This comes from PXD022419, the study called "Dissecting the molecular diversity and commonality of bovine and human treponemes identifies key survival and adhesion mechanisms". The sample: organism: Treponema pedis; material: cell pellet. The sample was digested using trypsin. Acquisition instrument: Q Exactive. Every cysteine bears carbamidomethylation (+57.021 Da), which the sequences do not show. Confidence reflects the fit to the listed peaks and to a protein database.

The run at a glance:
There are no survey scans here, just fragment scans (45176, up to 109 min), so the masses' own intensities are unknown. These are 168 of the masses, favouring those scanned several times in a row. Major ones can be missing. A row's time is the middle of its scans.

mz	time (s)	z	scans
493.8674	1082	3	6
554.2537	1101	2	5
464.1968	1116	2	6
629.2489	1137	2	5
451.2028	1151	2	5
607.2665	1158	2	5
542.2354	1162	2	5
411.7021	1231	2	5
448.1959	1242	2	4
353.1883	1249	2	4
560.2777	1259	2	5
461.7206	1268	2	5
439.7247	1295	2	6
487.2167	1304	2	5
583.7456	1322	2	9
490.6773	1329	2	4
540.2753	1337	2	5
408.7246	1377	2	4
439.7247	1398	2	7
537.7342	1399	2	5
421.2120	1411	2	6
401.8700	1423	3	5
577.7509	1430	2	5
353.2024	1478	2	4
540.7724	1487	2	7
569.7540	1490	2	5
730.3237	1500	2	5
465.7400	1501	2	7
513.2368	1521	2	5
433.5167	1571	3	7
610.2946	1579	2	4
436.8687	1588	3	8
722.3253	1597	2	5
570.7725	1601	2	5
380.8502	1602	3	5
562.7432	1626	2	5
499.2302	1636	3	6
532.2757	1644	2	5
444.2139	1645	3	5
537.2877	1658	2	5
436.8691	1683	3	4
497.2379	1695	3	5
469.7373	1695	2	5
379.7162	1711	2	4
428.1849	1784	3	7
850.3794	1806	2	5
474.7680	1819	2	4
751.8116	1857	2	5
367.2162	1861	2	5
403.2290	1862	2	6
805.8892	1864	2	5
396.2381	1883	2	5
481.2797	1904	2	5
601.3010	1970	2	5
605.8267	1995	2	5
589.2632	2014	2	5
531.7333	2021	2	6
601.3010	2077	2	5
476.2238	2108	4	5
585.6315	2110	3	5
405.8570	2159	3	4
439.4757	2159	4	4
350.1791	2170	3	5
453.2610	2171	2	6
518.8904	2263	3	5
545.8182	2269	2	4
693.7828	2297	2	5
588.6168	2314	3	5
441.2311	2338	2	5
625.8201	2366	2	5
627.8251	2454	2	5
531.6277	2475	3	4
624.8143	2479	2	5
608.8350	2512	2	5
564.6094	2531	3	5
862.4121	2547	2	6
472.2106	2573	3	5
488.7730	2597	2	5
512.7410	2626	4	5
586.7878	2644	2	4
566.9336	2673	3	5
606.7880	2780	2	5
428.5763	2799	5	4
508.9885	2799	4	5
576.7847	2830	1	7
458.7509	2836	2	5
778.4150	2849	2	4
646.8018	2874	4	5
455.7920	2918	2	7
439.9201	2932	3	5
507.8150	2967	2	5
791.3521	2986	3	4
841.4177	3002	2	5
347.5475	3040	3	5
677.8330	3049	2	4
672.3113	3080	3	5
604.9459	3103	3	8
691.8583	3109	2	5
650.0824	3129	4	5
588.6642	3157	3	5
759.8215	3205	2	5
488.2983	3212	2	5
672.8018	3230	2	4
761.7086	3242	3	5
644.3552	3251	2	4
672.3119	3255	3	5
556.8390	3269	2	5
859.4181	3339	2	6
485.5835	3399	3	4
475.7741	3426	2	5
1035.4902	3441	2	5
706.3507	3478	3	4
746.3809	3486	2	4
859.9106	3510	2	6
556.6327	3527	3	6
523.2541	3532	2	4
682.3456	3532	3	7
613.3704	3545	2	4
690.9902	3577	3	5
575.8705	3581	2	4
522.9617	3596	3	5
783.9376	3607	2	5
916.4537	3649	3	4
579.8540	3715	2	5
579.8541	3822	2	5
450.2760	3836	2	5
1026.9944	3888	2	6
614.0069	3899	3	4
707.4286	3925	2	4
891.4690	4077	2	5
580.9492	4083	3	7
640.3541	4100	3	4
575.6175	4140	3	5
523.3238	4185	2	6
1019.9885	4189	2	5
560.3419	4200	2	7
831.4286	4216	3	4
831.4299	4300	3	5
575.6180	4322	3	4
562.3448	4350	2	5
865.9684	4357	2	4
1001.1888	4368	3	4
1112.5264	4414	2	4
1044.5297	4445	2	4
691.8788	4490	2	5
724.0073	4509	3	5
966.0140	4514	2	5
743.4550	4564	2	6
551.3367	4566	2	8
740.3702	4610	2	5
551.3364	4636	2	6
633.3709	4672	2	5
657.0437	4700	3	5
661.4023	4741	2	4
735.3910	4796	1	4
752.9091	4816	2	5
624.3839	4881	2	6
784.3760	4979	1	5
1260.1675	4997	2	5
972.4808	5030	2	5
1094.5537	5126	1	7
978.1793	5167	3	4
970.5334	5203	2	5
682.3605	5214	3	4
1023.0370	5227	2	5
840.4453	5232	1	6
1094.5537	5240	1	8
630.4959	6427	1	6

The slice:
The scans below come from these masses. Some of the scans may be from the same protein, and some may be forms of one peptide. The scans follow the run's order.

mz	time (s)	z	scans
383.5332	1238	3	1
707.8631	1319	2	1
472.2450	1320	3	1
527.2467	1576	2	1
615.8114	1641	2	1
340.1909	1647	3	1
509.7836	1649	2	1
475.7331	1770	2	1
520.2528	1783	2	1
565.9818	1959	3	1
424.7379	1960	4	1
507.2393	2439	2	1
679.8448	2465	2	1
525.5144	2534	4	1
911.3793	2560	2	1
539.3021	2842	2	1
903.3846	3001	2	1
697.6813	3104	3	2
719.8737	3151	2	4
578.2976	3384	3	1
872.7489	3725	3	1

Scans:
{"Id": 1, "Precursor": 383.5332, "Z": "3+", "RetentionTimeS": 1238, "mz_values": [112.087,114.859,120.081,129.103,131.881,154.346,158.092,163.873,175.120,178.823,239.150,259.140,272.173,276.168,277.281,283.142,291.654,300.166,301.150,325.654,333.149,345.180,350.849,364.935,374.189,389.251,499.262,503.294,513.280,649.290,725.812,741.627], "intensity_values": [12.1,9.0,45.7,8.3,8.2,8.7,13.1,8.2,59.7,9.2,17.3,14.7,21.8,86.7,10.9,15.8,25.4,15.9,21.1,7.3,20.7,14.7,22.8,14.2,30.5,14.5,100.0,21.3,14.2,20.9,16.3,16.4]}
Candidate sequences:
1. VRENM[Oxidation]NLTR | probable, 90%
From: Elongation factor Ts (tsf, S6A8Y3, Treponema pedis)
Labelled peaks:
112.087  Imm-R-NH3
120.081  b2-NH3(2+)
158.092  y1-NH3
175.120  y1
239.150  b2-NH3
259.140  y2-NH3
276.168  y2
389.251  y3
499.262  b4
503.294  y4

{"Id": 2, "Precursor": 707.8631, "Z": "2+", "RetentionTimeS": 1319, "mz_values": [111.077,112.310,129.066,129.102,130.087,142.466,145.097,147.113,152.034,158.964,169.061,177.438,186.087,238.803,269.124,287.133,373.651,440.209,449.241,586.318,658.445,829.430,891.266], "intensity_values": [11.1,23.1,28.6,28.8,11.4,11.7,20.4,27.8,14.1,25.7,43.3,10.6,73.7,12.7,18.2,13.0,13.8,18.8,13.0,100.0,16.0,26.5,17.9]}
Candidate sequences:
1. GQTADLDKPENVK | probable, 90%
From: Elongation factor Ts (tsf, S6A8Y3, Treponema pedis)
Labelled peaks:
129.102  y1-H2O
130.087  y1-NH3
147.113  y1
169.061  b2-NH3
186.087  b2
269.124  b3-H2O
287.133  b3
586.318  y5
829.430  y7

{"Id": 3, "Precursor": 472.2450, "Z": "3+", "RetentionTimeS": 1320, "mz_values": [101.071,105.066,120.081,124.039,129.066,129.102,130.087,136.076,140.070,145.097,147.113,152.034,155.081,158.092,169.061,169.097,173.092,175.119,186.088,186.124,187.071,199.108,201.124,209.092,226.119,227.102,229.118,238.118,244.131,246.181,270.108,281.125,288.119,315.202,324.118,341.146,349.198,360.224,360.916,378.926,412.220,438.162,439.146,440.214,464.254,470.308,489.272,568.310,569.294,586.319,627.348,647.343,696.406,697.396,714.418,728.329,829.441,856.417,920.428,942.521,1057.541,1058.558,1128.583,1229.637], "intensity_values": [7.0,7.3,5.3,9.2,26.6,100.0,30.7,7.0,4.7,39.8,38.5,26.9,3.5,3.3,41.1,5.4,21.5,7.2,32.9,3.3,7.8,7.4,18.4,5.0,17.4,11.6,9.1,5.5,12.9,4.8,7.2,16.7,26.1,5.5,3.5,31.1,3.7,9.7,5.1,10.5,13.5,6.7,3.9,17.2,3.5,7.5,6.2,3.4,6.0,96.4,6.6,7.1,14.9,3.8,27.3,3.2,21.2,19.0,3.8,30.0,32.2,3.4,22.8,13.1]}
The same neutral mass as scan 2, in a different charge state and at about the same time. The peaks in common include scan 2's b2, y1, y5 and y7.
Candidate sequences:
1. GQTADLDKPENVK | secure, 99%
From: Elongation factor Ts (tsf, S6A8Y3, Treponema pedis)
Labelled peaks:
101.071  Imm-Q
129.102  y1-H2O
130.087  y1-NH3
145.097  internal TA-CO
147.113  y1
155.081  internal TA-H2O
158.092  a2
169.061  b2-NH3
173.092  internal TA
186.088  b2
187.071  internal AD
199.108  internal PE-CO
201.124  internal DL-CO
209.092  internal PE-H2O
227.102  internal PE
229.118  internal DL
244.131  internal DK
246.181  y2
270.108  b3-NH3
288.119  internal TAD
341.146  b4-NH3
349.198  y6-NH3(2+)
360.224  y3
440.214  internal PENV
489.272  y4
568.310  y5-H2O
569.294  y5-NH3
586.319  y5
696.406  y6-H2O
697.396  y6-NH3
714.418  y6
829.441  y7
942.521  y8
1057.541  y9
1128.583  y10
1229.637  y11

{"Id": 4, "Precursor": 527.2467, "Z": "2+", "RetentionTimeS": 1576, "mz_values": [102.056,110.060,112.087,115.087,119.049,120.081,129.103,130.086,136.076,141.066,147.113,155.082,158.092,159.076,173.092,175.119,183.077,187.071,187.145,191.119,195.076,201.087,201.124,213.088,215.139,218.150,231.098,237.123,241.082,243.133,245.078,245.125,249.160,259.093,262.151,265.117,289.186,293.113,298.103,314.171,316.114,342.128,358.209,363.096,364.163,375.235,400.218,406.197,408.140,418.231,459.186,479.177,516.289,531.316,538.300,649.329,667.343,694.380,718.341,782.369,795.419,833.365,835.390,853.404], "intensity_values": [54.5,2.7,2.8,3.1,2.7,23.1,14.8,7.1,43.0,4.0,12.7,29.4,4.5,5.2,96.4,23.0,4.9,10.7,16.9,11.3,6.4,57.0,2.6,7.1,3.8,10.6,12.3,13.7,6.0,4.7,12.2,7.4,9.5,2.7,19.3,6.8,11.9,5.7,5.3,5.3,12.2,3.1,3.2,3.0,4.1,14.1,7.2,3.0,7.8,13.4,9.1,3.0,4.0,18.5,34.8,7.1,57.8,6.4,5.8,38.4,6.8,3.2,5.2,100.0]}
Candidate sequences:
1. AEADEYISR | secure, 99%
From: Elongation factor Ts (tsf, S6A8Y3, Treponema pedis)
Labelled peaks:
102.056  Imm-E
112.087  Imm-R-NH3
136.076  Imm-Y
158.092  y1-NH3
159.076  internal AD-CO
173.092  a2
175.119  y1
183.077  b2-H2O
187.071  internal AD
201.087  b2
201.124  internal IS
245.078  internal DE
245.125  y2-NH3
262.151  y2
265.117  internal EY-CO
293.113  internal EY
298.103  internal EAD-H2O
316.114  internal EAD
358.209  y3-NH3
375.235  y3
406.197  internal EYI
408.140  internal DEY
479.177  internal ADEY
538.300  y4
649.329  y5-H2O
667.343  y5
782.369  y6
835.390  y7-H2O
853.404  y7
Apparently also in the isolation window: EETYIEAAK [z=2] - y1 147.113, y2 218.150, b2 259.093, y3 289.186, y4 418.231, y5 531.316, y6 694.380

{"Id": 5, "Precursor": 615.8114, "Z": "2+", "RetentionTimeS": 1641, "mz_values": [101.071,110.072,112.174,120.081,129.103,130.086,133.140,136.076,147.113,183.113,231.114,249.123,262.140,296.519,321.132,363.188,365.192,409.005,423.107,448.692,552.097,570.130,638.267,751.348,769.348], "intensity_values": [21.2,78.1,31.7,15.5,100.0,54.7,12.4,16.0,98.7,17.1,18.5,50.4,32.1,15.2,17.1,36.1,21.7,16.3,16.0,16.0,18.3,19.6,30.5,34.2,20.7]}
Candidate sequences: unknown

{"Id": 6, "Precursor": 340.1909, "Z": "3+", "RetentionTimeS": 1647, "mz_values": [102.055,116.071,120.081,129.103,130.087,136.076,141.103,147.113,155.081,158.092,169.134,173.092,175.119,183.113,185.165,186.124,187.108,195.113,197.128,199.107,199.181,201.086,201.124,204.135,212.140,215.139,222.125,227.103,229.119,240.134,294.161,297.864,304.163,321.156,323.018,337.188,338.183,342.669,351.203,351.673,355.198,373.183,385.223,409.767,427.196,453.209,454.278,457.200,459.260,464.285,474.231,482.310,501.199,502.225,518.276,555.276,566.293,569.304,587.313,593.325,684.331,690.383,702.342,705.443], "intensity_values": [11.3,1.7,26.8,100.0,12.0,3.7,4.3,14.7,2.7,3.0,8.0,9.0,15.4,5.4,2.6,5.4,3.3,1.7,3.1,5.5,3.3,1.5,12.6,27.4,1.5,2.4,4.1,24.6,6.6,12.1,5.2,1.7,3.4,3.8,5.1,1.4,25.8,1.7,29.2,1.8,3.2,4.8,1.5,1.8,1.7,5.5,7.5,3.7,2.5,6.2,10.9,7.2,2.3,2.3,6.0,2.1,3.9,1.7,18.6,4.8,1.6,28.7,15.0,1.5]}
Candidate sequences:
1. AEKPEIFGK | secure, 99%
From: Elongation factor Ts (tsf, S6A8Y3, Treponema pedis)
Labelled peaks:
102.055  Imm-E
120.081  Imm-F
129.103  y1-H2O
130.087  y1-NH3
147.113  y1
173.092  a2
186.124  y2-H2O
187.108  y2-NH3
201.086  b2
204.135  y2
337.188  internal EKP-H2O
351.203  y3
355.198  internal EKP
464.285  y4
555.276  b5
593.325  y5
690.383  y6

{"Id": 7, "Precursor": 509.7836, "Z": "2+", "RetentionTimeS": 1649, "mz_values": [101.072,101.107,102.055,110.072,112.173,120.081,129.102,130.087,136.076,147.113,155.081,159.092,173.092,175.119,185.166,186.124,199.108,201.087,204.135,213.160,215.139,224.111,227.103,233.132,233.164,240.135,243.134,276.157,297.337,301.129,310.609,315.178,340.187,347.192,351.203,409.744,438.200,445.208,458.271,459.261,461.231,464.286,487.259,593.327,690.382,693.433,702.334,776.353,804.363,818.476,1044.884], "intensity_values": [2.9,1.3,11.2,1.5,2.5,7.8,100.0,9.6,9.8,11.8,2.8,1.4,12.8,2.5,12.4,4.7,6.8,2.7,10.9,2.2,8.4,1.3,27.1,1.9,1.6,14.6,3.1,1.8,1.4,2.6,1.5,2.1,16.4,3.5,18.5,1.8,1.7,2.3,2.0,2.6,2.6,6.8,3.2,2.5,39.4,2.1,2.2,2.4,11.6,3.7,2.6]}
Same neutral mass as scan 6, at another charge and at about the same time. The peaks in common include scan 6's b2, y1, y2, y3, y4, y5 and y6.
Candidate sequences:
1. AEKPEIFGK | secure, 99%
From: Elongation factor Ts (tsf, S6A8Y3, Treponema pedis)
Labelled peaks:
101.107  Imm-K
102.055  Imm-E
120.081  Imm-F
129.102  y1-H2O
130.087  y1-NH3
147.113  y1
173.092  a2
186.124  y2-H2O
201.087  b2
204.135  y2
340.187  internal PEI
351.203  y3
409.744  y7(2+)
464.286  y4
487.259  internal PEIF
593.327  y5
690.382  y6
818.476  y7

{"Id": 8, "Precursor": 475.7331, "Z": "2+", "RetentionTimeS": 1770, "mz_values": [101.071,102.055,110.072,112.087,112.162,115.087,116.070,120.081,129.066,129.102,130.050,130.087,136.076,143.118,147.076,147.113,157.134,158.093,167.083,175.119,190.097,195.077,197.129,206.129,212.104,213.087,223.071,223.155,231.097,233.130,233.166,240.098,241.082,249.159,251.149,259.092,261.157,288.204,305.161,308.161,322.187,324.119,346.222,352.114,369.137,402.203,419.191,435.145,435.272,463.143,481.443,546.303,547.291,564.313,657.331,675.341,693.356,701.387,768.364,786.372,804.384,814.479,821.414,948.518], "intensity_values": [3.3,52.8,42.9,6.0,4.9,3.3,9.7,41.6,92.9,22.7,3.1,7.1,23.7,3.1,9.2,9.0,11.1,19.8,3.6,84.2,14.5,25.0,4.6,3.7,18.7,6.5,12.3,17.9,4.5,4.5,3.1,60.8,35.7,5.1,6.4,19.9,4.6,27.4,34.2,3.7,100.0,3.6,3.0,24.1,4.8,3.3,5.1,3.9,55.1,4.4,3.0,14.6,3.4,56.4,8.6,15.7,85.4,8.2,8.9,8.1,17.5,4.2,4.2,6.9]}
Candidate sequences:
1. EQEEIFR | secure, 99%
From: Elongation factor Ts (tsf, S6A8Y3, Treponema pedis)
Labelled peaks:
101.071  Imm-Q
102.055  a1
112.087  Imm-R-NH3
120.081  Imm-F
158.093  y1-NH3
175.119  y1
231.097  internal EE-CO
240.098  b2-H2O
241.082  b2-NH3
259.092  internal EE
305.161  y2-NH3
322.187  y2
369.137  b3-H2O
402.203  y6-H2O(2+)
435.272  y3
546.303  y4-H2O
547.291  y4-NH3
564.313  y4
675.341  y5-H2O
693.356  y5
804.384  y6-NH3
821.414  y6

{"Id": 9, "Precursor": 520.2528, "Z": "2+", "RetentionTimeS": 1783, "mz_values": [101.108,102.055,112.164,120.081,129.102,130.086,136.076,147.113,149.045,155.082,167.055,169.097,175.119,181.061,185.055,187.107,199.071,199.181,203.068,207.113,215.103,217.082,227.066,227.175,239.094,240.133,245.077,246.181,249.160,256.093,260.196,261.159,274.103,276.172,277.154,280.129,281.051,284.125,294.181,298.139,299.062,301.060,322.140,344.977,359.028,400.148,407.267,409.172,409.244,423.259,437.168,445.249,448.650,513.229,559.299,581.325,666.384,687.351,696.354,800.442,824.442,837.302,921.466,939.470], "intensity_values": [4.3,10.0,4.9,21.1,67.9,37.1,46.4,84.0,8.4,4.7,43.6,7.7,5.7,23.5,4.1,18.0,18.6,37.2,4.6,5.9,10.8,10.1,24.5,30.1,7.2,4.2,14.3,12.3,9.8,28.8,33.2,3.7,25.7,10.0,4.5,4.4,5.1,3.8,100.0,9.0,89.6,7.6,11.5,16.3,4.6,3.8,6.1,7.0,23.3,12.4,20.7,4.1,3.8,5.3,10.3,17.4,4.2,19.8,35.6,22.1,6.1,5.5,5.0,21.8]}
Candidate sequences:
1. EDVDSAYIK | secure, 99%
From: Elongation factor Ts (tsf, S6A8Y3, Treponema pedis)
Labelled peaks:
101.108  Imm-K
102.055  a1
129.102  y1-H2O
130.086  y1-NH3
136.076  Imm-Y
147.113  y1
217.082  a2
227.066  b2-H2O
245.077  b2
256.093  internal DSA-H2O
260.196  y2
274.103  internal DSA
322.140  internal SAY
423.259  y3
437.168  internal DSAY
581.325  y5
696.354  y6

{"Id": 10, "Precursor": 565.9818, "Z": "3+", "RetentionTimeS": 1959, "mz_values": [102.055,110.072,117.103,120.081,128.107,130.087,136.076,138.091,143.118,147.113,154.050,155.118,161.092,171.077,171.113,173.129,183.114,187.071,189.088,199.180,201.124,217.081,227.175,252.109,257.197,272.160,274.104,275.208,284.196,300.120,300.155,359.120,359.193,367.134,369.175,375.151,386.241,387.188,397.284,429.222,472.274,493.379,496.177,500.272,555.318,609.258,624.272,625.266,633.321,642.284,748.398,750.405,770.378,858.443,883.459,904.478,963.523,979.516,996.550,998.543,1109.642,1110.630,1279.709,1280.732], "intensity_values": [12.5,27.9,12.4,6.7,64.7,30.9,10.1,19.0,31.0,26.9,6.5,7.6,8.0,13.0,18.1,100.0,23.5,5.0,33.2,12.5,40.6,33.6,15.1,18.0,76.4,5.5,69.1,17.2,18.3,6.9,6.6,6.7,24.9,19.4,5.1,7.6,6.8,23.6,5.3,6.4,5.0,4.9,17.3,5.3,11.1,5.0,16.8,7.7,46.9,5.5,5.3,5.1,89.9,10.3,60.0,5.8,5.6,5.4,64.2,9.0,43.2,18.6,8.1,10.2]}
Candidate sequences:
1. VTSEGIILIHNDEKK | secure, 99%
From: Elongation factor Ts (tsf, S6A8Y3, Treponema pedis)
Labelled peaks:
102.055  Imm-E
110.072  Imm-H
130.087  y1-NH3
143.118  internal GI-CO
147.113  y1
161.092  internal TS-CO
171.077  internal TS-H2O
171.113  internal GI
173.129  a2
183.114  b2-H2O
187.071  internal EG
189.088  internal TS
199.180  internal II-CO
201.124  b2
217.081  internal SE
227.175  internal II
252.109  internal HN
257.197  y2-H2O
274.104  internal SEG
275.208  y2
284.196  internal GII
300.155  internal EGI
359.120  internal NDE
367.134  internal HND
375.151  internal TSEG
386.241  y3-H2O
387.188  internal SEGI
397.284  internal GIIL
496.177  internal HNDE
555.318  y9(2+)
633.321  y5
770.378  y6
883.459  y7
979.516  y8-NH3
996.550  y8
1109.642  y9

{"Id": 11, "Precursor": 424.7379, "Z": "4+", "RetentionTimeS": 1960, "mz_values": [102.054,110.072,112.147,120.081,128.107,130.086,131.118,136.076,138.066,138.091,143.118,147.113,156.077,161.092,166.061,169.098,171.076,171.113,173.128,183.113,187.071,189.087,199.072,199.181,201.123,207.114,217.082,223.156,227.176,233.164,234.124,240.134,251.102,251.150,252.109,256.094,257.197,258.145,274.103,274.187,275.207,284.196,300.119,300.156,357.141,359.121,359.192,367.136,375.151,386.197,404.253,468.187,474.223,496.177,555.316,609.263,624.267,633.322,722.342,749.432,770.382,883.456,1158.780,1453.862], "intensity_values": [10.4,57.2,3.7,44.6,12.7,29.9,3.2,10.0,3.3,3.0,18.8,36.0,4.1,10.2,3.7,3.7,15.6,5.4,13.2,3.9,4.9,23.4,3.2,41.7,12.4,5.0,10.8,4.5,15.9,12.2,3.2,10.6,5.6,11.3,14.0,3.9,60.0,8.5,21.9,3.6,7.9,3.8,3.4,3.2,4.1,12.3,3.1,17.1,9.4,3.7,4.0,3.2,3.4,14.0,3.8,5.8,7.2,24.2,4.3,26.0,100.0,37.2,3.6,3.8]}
The same neutral mass as scan 10, in a different charge state and at about the same time. Recurring here: scan 10's b2, y1, y2, y5, y6, y7 and y9(2+).
Candidate sequences:
1. VTSEGIILIHNDEKK | secure, 99%
From: Elongation factor Ts (tsf, S6A8Y3, Treponema pedis)
Labelled peaks:
102.054  Imm-E
110.072  Imm-H
130.086  y1-NH3
147.113  y1
173.128  a2
183.113  b2-H2O
201.123  b2
256.094  internal SEG-H2O
257.197  y2-H2O
274.103  internal SEG
275.207  y2
284.196  internal GII
300.156  internal EGI
359.121  internal NDE
367.136  internal HND
375.151  internal TSEG
404.253  y3
474.223  b5
496.177  internal HNDE
555.316  y9(2+)
633.322  y5
770.382  y6
883.456  y7

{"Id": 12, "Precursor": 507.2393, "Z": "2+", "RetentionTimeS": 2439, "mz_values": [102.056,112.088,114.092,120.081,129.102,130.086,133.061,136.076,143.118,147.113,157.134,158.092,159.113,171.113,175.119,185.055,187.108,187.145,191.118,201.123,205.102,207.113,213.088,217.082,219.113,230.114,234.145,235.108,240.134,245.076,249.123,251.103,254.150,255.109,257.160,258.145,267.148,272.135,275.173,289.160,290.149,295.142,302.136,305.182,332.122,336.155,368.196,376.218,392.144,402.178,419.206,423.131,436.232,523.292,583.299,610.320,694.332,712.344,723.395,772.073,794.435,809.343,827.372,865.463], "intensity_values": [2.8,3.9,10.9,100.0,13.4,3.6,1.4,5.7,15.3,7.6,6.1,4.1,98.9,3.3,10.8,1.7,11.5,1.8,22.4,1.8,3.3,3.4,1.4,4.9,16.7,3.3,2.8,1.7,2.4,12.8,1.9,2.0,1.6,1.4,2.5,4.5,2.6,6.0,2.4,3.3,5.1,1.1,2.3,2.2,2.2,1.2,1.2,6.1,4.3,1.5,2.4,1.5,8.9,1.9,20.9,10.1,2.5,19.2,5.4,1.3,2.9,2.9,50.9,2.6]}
Candidate sequences:
1. SVDEFFNR | secure, 99%
From: TVP38/TMEM64 family membrane protein (TPE_1760, S6A8Q4, Treponema pedis)
Labelled peaks:
102.056  Imm-E
112.088  Imm-R-NH3
120.081  Imm-F
158.092  y1-NH3
159.113  a2
175.119  y1
187.108  b2
217.082  internal DE-CO
245.076  internal DE
272.135  y2-NH3
289.160  y2
302.136  b3
392.144  internal DEF
419.206  y3-NH3
436.232  y3
583.299  y4
694.332  y5-H2O
712.344  y5
827.372  y6
Apparently also in the isolation window: FAAISFTQK [z=2] - y1 147.113, b2 219.113, y2 275.173, b3 290.149, y3 376.218, y4 523.292, y5 610.320

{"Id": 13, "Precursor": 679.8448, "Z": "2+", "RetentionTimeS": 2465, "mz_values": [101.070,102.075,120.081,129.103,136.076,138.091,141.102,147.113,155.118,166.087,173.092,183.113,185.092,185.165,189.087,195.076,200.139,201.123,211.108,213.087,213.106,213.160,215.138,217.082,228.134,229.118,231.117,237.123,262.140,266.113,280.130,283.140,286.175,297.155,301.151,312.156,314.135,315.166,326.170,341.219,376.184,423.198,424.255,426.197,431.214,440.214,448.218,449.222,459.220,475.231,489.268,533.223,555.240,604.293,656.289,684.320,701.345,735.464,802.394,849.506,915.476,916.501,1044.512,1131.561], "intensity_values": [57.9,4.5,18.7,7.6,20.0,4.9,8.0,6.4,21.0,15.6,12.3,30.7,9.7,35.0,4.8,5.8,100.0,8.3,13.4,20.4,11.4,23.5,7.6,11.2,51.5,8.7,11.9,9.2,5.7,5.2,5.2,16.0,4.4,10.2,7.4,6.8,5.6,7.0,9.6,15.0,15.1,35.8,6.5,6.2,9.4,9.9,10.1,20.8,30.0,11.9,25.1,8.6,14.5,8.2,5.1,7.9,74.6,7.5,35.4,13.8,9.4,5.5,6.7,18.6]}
Candidate sequences:
1. NLSEITPDLNDK | secure, 99%
From: Elongation factor Ts (tsf, S6A8Y3, Treponema pedis)
Labelled peaks:
129.103  y1-H2O
147.113  y1
200.139  a2
211.108  b2-NH3
228.134  b2
262.140  y2
297.155  b3-H2O
314.135  internal TPD
315.166  b3
326.170  internal PDL
376.184  y3
426.197  b4-H2O
431.214  internal SEIT
440.214  internal PDLN
489.268  y4
555.240  internal PDLND
604.293  y5
684.320  y6-NH3
701.345  y6
802.394  y7
915.476  y8
1044.512  y9
1131.561  y10

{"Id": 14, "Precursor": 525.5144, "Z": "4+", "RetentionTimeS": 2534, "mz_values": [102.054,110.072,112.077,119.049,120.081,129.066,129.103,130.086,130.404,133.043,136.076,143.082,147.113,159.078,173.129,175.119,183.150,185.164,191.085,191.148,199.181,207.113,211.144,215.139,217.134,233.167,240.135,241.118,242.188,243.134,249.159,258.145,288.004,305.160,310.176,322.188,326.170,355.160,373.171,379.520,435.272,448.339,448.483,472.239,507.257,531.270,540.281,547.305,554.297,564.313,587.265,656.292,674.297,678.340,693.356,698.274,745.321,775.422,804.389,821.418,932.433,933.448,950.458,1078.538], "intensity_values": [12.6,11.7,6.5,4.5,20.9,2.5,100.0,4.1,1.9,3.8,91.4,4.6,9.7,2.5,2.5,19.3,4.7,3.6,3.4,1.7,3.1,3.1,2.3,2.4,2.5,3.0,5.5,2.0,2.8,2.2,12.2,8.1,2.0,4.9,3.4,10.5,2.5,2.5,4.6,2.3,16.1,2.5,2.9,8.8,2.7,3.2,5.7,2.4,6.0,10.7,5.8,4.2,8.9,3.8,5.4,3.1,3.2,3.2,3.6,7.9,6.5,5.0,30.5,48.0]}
Relative to scan 8, the neutral mass is about 1148.58 Da heavier. Recurring here: scan 8's y1, y2, y3, y4, y5 and y6.
Candidate sequences:
1. KEDVDSAYIKEQEEIFR | secure, 99%
From: Elongation factor Ts (tsf, S6A8Y3, Treponema pedis)
Labelled peaks:
102.054  Imm-E
120.081  Imm-F
136.076  Imm-Y
159.078  internal SA
175.119  y1
215.139  internal EI-CO
240.135  b2-H2O
241.118  b2-NH3
242.188  internal IK
243.134  internal EI
258.145  b2
305.160  y2-NH3
322.188  y2
355.160  b3-H2O
373.171  b3
435.272  y3
472.239  b4
531.270  y8-NH3(2+)
564.313  y4
587.265  b5
656.292  b6-H2O
674.297  b6
693.356  y5
804.389  y6-NH3
821.418  y6
950.458  y7
1078.538  y8

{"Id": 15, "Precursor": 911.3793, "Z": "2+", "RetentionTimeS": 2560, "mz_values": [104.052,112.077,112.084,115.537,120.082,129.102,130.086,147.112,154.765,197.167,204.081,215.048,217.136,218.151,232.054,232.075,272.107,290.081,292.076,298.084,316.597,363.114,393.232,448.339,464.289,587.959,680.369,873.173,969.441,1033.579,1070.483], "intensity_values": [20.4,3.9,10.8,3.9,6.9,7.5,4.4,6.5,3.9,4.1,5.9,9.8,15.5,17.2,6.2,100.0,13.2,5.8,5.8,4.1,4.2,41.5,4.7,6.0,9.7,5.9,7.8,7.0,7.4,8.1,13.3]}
Candidate sequences:
1. ACMIEM[Oxidation]TCETDFVAK | secure, 98%
From: Elongation factor Ts (tsf, S6A8Y3, Treponema pedis)
Labelled peaks:
104.052  Imm-M
120.082  Imm-F
129.102  y1-H2O
130.086  y1-NH3
147.112  y1
204.081  a2
218.151  y2
232.075  b2
290.081  internal CE
363.114  b3
464.289  y4
680.369  y6
969.441  y8
1070.483  y9

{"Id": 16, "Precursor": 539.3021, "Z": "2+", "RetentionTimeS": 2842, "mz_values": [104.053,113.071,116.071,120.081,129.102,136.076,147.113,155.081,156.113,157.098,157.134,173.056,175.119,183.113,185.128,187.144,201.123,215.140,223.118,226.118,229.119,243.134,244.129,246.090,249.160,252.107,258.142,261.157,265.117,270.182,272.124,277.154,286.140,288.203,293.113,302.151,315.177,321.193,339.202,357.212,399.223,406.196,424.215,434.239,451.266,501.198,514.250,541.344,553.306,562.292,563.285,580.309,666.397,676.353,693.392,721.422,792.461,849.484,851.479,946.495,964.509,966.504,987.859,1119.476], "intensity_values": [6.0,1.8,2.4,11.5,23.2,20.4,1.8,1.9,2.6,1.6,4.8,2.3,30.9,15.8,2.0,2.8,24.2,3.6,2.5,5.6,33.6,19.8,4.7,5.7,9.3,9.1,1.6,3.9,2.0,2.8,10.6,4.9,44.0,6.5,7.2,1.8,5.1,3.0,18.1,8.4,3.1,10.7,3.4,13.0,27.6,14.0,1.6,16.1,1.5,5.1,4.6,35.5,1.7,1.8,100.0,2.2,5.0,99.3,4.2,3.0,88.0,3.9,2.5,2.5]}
Candidate sequences:
1. IDGVIEYIR | secure, 99%
From: TVP38/TMEM64 family membrane protein (TPE_1760, S6A8Q4, Treponema pedis)
Labelled peaks:
129.102  internal GV-CO
136.076  Imm-Y
157.098  internal GV
173.056  internal DG
175.119  y1
201.123  a2
215.140  internal IE-CO
229.119  b2
243.134  internal IE
249.160  internal YI-CO
258.142  a3
265.117  internal EY-CO
270.182  internal GVI
272.124  internal DGV
277.154  internal YI
286.140  b3
288.203  y2
293.113  internal EY
399.223  internal GVIE
406.196  internal IEY
434.239  y3-NH3
451.266  y3
562.292  y4-H2O
563.285  y4-NH3
580.309  y4
693.392  y5
792.461  y6
849.484  y7
946.495  y8-H2O
964.509  y8

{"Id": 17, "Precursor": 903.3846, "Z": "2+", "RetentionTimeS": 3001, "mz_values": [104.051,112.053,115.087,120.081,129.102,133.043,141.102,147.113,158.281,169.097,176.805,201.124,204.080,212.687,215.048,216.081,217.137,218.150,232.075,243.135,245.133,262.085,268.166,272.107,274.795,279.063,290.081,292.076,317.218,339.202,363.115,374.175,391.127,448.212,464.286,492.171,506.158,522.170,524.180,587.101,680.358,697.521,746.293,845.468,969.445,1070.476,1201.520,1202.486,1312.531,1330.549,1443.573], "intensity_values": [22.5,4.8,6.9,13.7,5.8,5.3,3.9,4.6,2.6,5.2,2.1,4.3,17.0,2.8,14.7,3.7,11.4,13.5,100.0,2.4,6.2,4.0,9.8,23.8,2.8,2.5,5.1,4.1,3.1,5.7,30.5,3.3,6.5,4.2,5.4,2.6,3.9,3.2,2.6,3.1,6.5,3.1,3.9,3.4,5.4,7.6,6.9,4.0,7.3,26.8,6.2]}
Relative to scan 15, this peptide measures about 15.99 Da lighter. Shared peaks include that scan's b2, b3, y1, y2, y4, y6, y8 and y9.
Candidate sequences:
1. ACMIEMTCETDFVAK | secure, 99%
From: Elongation factor Ts (tsf, S6A8Y3, Treponema pedis)
Labelled peaks:
104.051  Imm-M
120.081  Imm-F
129.102  y1-H2O
133.043  Imm-C(cam)
147.113  y1
201.124  y2-NH3
204.080  a2
217.137  internal MI-CO
218.150  y2
232.075  b2
243.135  internal IE
245.133  internal MI
262.085  internal TC
290.081  internal CE
292.076  internal CM
317.218  y3
363.115  b3
374.175  internal MIE
391.127  internal TCE
464.286  y4
492.171  internal TCET
506.158  internal CETD
522.170  internal EMTC
680.358  y6
969.445  y8
1070.476  y9
1201.520  y10
1312.531  y11-H2O
1330.549  y11

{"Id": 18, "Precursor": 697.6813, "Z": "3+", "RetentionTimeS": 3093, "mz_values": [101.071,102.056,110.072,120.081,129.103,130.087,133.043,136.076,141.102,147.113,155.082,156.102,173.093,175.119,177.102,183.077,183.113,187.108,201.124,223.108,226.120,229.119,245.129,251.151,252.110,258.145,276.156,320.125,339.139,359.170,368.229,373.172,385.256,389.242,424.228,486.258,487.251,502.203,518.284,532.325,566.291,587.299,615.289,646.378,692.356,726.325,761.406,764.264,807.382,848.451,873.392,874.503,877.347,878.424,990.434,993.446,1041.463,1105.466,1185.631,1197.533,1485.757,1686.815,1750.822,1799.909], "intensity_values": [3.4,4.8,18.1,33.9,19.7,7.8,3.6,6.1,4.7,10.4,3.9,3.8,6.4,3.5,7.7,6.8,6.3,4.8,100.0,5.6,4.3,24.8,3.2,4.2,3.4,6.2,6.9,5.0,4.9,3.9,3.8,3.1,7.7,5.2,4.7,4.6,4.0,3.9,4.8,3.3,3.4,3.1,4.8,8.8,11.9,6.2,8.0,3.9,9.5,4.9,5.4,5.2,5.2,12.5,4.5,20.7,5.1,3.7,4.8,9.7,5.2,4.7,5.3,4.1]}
Candidate sequences:
1. HLSDICFLEQPFVKDDK | probable, 90%
From: Elongation factor Ts (tsf, S6A8Y3, Treponema pedis)
Labelled peaks:
101.071  Imm-Q
102.056  Imm-E
110.072  Imm-H
120.081  Imm-F
129.103  y1-H2O
130.087  y1-NH3
133.043  Imm-C(cam)
147.113  y1
251.151  b2
487.251  y4-H2O
566.291  b5
587.299  y5-NH3
726.325  b6
848.451  y7
873.392  b7

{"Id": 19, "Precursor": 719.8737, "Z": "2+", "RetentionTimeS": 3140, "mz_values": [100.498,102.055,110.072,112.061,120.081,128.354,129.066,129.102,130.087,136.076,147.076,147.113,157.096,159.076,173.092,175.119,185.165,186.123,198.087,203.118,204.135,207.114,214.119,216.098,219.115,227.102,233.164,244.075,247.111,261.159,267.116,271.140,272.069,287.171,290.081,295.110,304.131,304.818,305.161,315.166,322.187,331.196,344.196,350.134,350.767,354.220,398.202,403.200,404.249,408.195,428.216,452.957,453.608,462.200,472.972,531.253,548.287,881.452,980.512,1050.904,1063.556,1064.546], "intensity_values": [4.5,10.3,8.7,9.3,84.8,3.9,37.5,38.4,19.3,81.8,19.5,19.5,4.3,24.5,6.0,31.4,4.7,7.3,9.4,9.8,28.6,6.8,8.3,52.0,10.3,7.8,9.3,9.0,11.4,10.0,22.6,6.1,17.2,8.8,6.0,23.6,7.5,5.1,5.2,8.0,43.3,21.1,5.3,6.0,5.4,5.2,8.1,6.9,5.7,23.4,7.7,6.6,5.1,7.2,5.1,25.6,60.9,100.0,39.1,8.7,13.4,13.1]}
Candidate sequences: unidentified

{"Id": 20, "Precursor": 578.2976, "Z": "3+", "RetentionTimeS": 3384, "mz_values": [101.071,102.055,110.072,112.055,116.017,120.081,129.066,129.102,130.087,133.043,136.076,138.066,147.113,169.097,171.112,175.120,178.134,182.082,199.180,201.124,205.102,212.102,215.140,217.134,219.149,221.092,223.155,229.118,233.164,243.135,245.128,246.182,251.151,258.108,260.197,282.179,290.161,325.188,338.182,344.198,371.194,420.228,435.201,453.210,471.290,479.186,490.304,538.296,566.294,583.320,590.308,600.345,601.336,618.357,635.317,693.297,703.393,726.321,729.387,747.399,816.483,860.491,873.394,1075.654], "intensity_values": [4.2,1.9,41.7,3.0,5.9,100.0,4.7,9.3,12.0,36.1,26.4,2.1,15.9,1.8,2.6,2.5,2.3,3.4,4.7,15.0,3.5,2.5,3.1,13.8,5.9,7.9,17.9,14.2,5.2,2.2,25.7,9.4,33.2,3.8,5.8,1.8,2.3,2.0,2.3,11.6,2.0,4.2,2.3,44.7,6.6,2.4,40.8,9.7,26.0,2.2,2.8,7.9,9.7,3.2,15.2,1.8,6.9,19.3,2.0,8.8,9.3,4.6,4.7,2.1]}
Relative to scan 18, the neutral mass is about 358.15 Da lighter. Shared peaks include that scan's b2, b5, b6, b7 and y1. Moved by the same mass: scan 18's y7 to 490.304 (y4 here).
Candidate sequences:
1. HLSDICFLEQPFVK | secure, 99%
From: Elongation factor Ts (tsf, S6A8Y3, Treponema pedis)
Labelled peaks:
101.071  Imm-Q
102.055  Imm-E
110.072  Imm-H
120.081  Imm-F
129.102  y1-H2O
130.087  y1-NH3
133.043  Imm-C(cam)
147.113  y1
201.124  internal LS
215.140  internal LE-CO
217.134  internal PF-CO
223.155  a2
229.118  internal DI
243.135  internal LE
245.128  internal PF
246.182  y2
251.151  b2
258.108  internal EQ
338.182  b3
344.198  internal PFV
371.194  internal LEQ
435.201  b4-H2O
453.210  b4
490.304  y4
538.296  a5
566.294  b5
601.336  y5-NH3
618.357  y5
726.321  b6
729.387  y6-H2O
747.399  y6
860.491  y7
873.394  b7

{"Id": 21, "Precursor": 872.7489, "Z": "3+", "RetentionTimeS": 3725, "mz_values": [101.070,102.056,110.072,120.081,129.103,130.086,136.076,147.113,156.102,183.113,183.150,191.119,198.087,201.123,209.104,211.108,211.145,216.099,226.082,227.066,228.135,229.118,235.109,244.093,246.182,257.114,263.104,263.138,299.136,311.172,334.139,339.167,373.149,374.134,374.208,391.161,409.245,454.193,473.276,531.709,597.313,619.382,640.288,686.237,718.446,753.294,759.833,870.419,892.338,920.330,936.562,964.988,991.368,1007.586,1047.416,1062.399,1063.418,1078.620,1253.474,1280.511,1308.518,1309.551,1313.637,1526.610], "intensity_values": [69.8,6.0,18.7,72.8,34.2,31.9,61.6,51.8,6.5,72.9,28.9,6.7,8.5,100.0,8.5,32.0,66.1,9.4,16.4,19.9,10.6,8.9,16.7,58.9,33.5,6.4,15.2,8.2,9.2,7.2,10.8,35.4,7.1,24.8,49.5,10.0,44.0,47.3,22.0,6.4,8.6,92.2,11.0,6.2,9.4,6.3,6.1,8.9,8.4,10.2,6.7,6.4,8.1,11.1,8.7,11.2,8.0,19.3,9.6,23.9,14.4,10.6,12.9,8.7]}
Candidate sequences:
1. EVQDFAYDCCLHAAAFVPLYVK | probable, 90%
From: Elongation factor Ts (tsf, S6A8Y3, Treponema pedis)
Labelled peaks:
101.070  Imm-Q
102.056  a1
110.072  Imm-H
120.081  Imm-F
129.103  y1-H2O
130.086  y1-NH3
136.076  Imm-Y
147.113  y1
183.150  internal PL-CO
201.123  a2
209.104  internal HA
211.108  b2-H2O
211.145  internal PL
216.099  internal QD-CO
228.135  internal VQ
229.118  b2
235.109  internal AY
244.093  internal QD
246.182  y2
263.104  internal DF
263.138  internal YV
334.139  internal DFA
339.167  b3-H2O
374.208  internal PLY
391.161  internal QDF
409.245  y3
454.193  b4-H2O
473.276  internal VPLY
619.382  y5
718.446  y6
936.562  y8
1007.586  y9
1078.620  y10

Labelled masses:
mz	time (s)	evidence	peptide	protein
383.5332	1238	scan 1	VRENM[Oxidation]NLTR	tsf
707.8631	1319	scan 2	GQTADLDKPENVK	tsf
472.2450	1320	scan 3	GQTADLDKPENVK	tsf
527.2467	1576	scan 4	AEADEYISR	tsf
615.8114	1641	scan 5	unassigned	-
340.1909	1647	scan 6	AEKPEIFGK	tsf
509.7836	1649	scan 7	AEKPEIFGK	tsf
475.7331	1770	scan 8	EQEEIFR	tsf
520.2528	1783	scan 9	EDVDSAYIK	tsf
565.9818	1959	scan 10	VTSEGIILIHNDEKK	tsf
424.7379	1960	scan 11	VTSEGIILIHNDEKK	tsf
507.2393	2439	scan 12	SVDEFFNR	TVP38/TMEM64 family membrane protein (S6A8Q4)
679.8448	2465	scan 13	NLSEITPDLNDK	tsf
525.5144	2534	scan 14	KEDVDSAYIKEQEEIFR	tsf
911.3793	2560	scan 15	ACMIEM[Oxidation]TCETDFVAK	tsf
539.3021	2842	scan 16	IDGVIEYIR	TVP38/TMEM64 family membrane protein (S6A8Q4)
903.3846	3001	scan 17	ACMIEMTCETDFVAK	tsf
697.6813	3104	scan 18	HLSDICFLEQPFVKDDK	tsf
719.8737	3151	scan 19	unassigned	-
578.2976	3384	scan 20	HLSDICFLEQPFVK	tsf
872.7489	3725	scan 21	EVQDFAYDCCLHAAAFVPLYVK	tsf

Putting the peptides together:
- Scans 1, 2, 3, 4, 6, 7, 8, 9, 10, 11, 13, 14, 15, 17, 18, 20 and 21: 13 peptides of Elongation factor Ts (tsf, S6A8Y3, Treponema pedis). These scans cover residues 55-84, 103-114, 122-130, 136-144, 160-168, 170-221 and 232-248 of its 280 residues.
- Scans 12 and 16: 2 peptides of TVP38/TMEM64 family membrane protein (TPE_1760, S6A8Q4, Treponema pedis). These scans cover residues 46-54 and 133-140 of its 234 residues.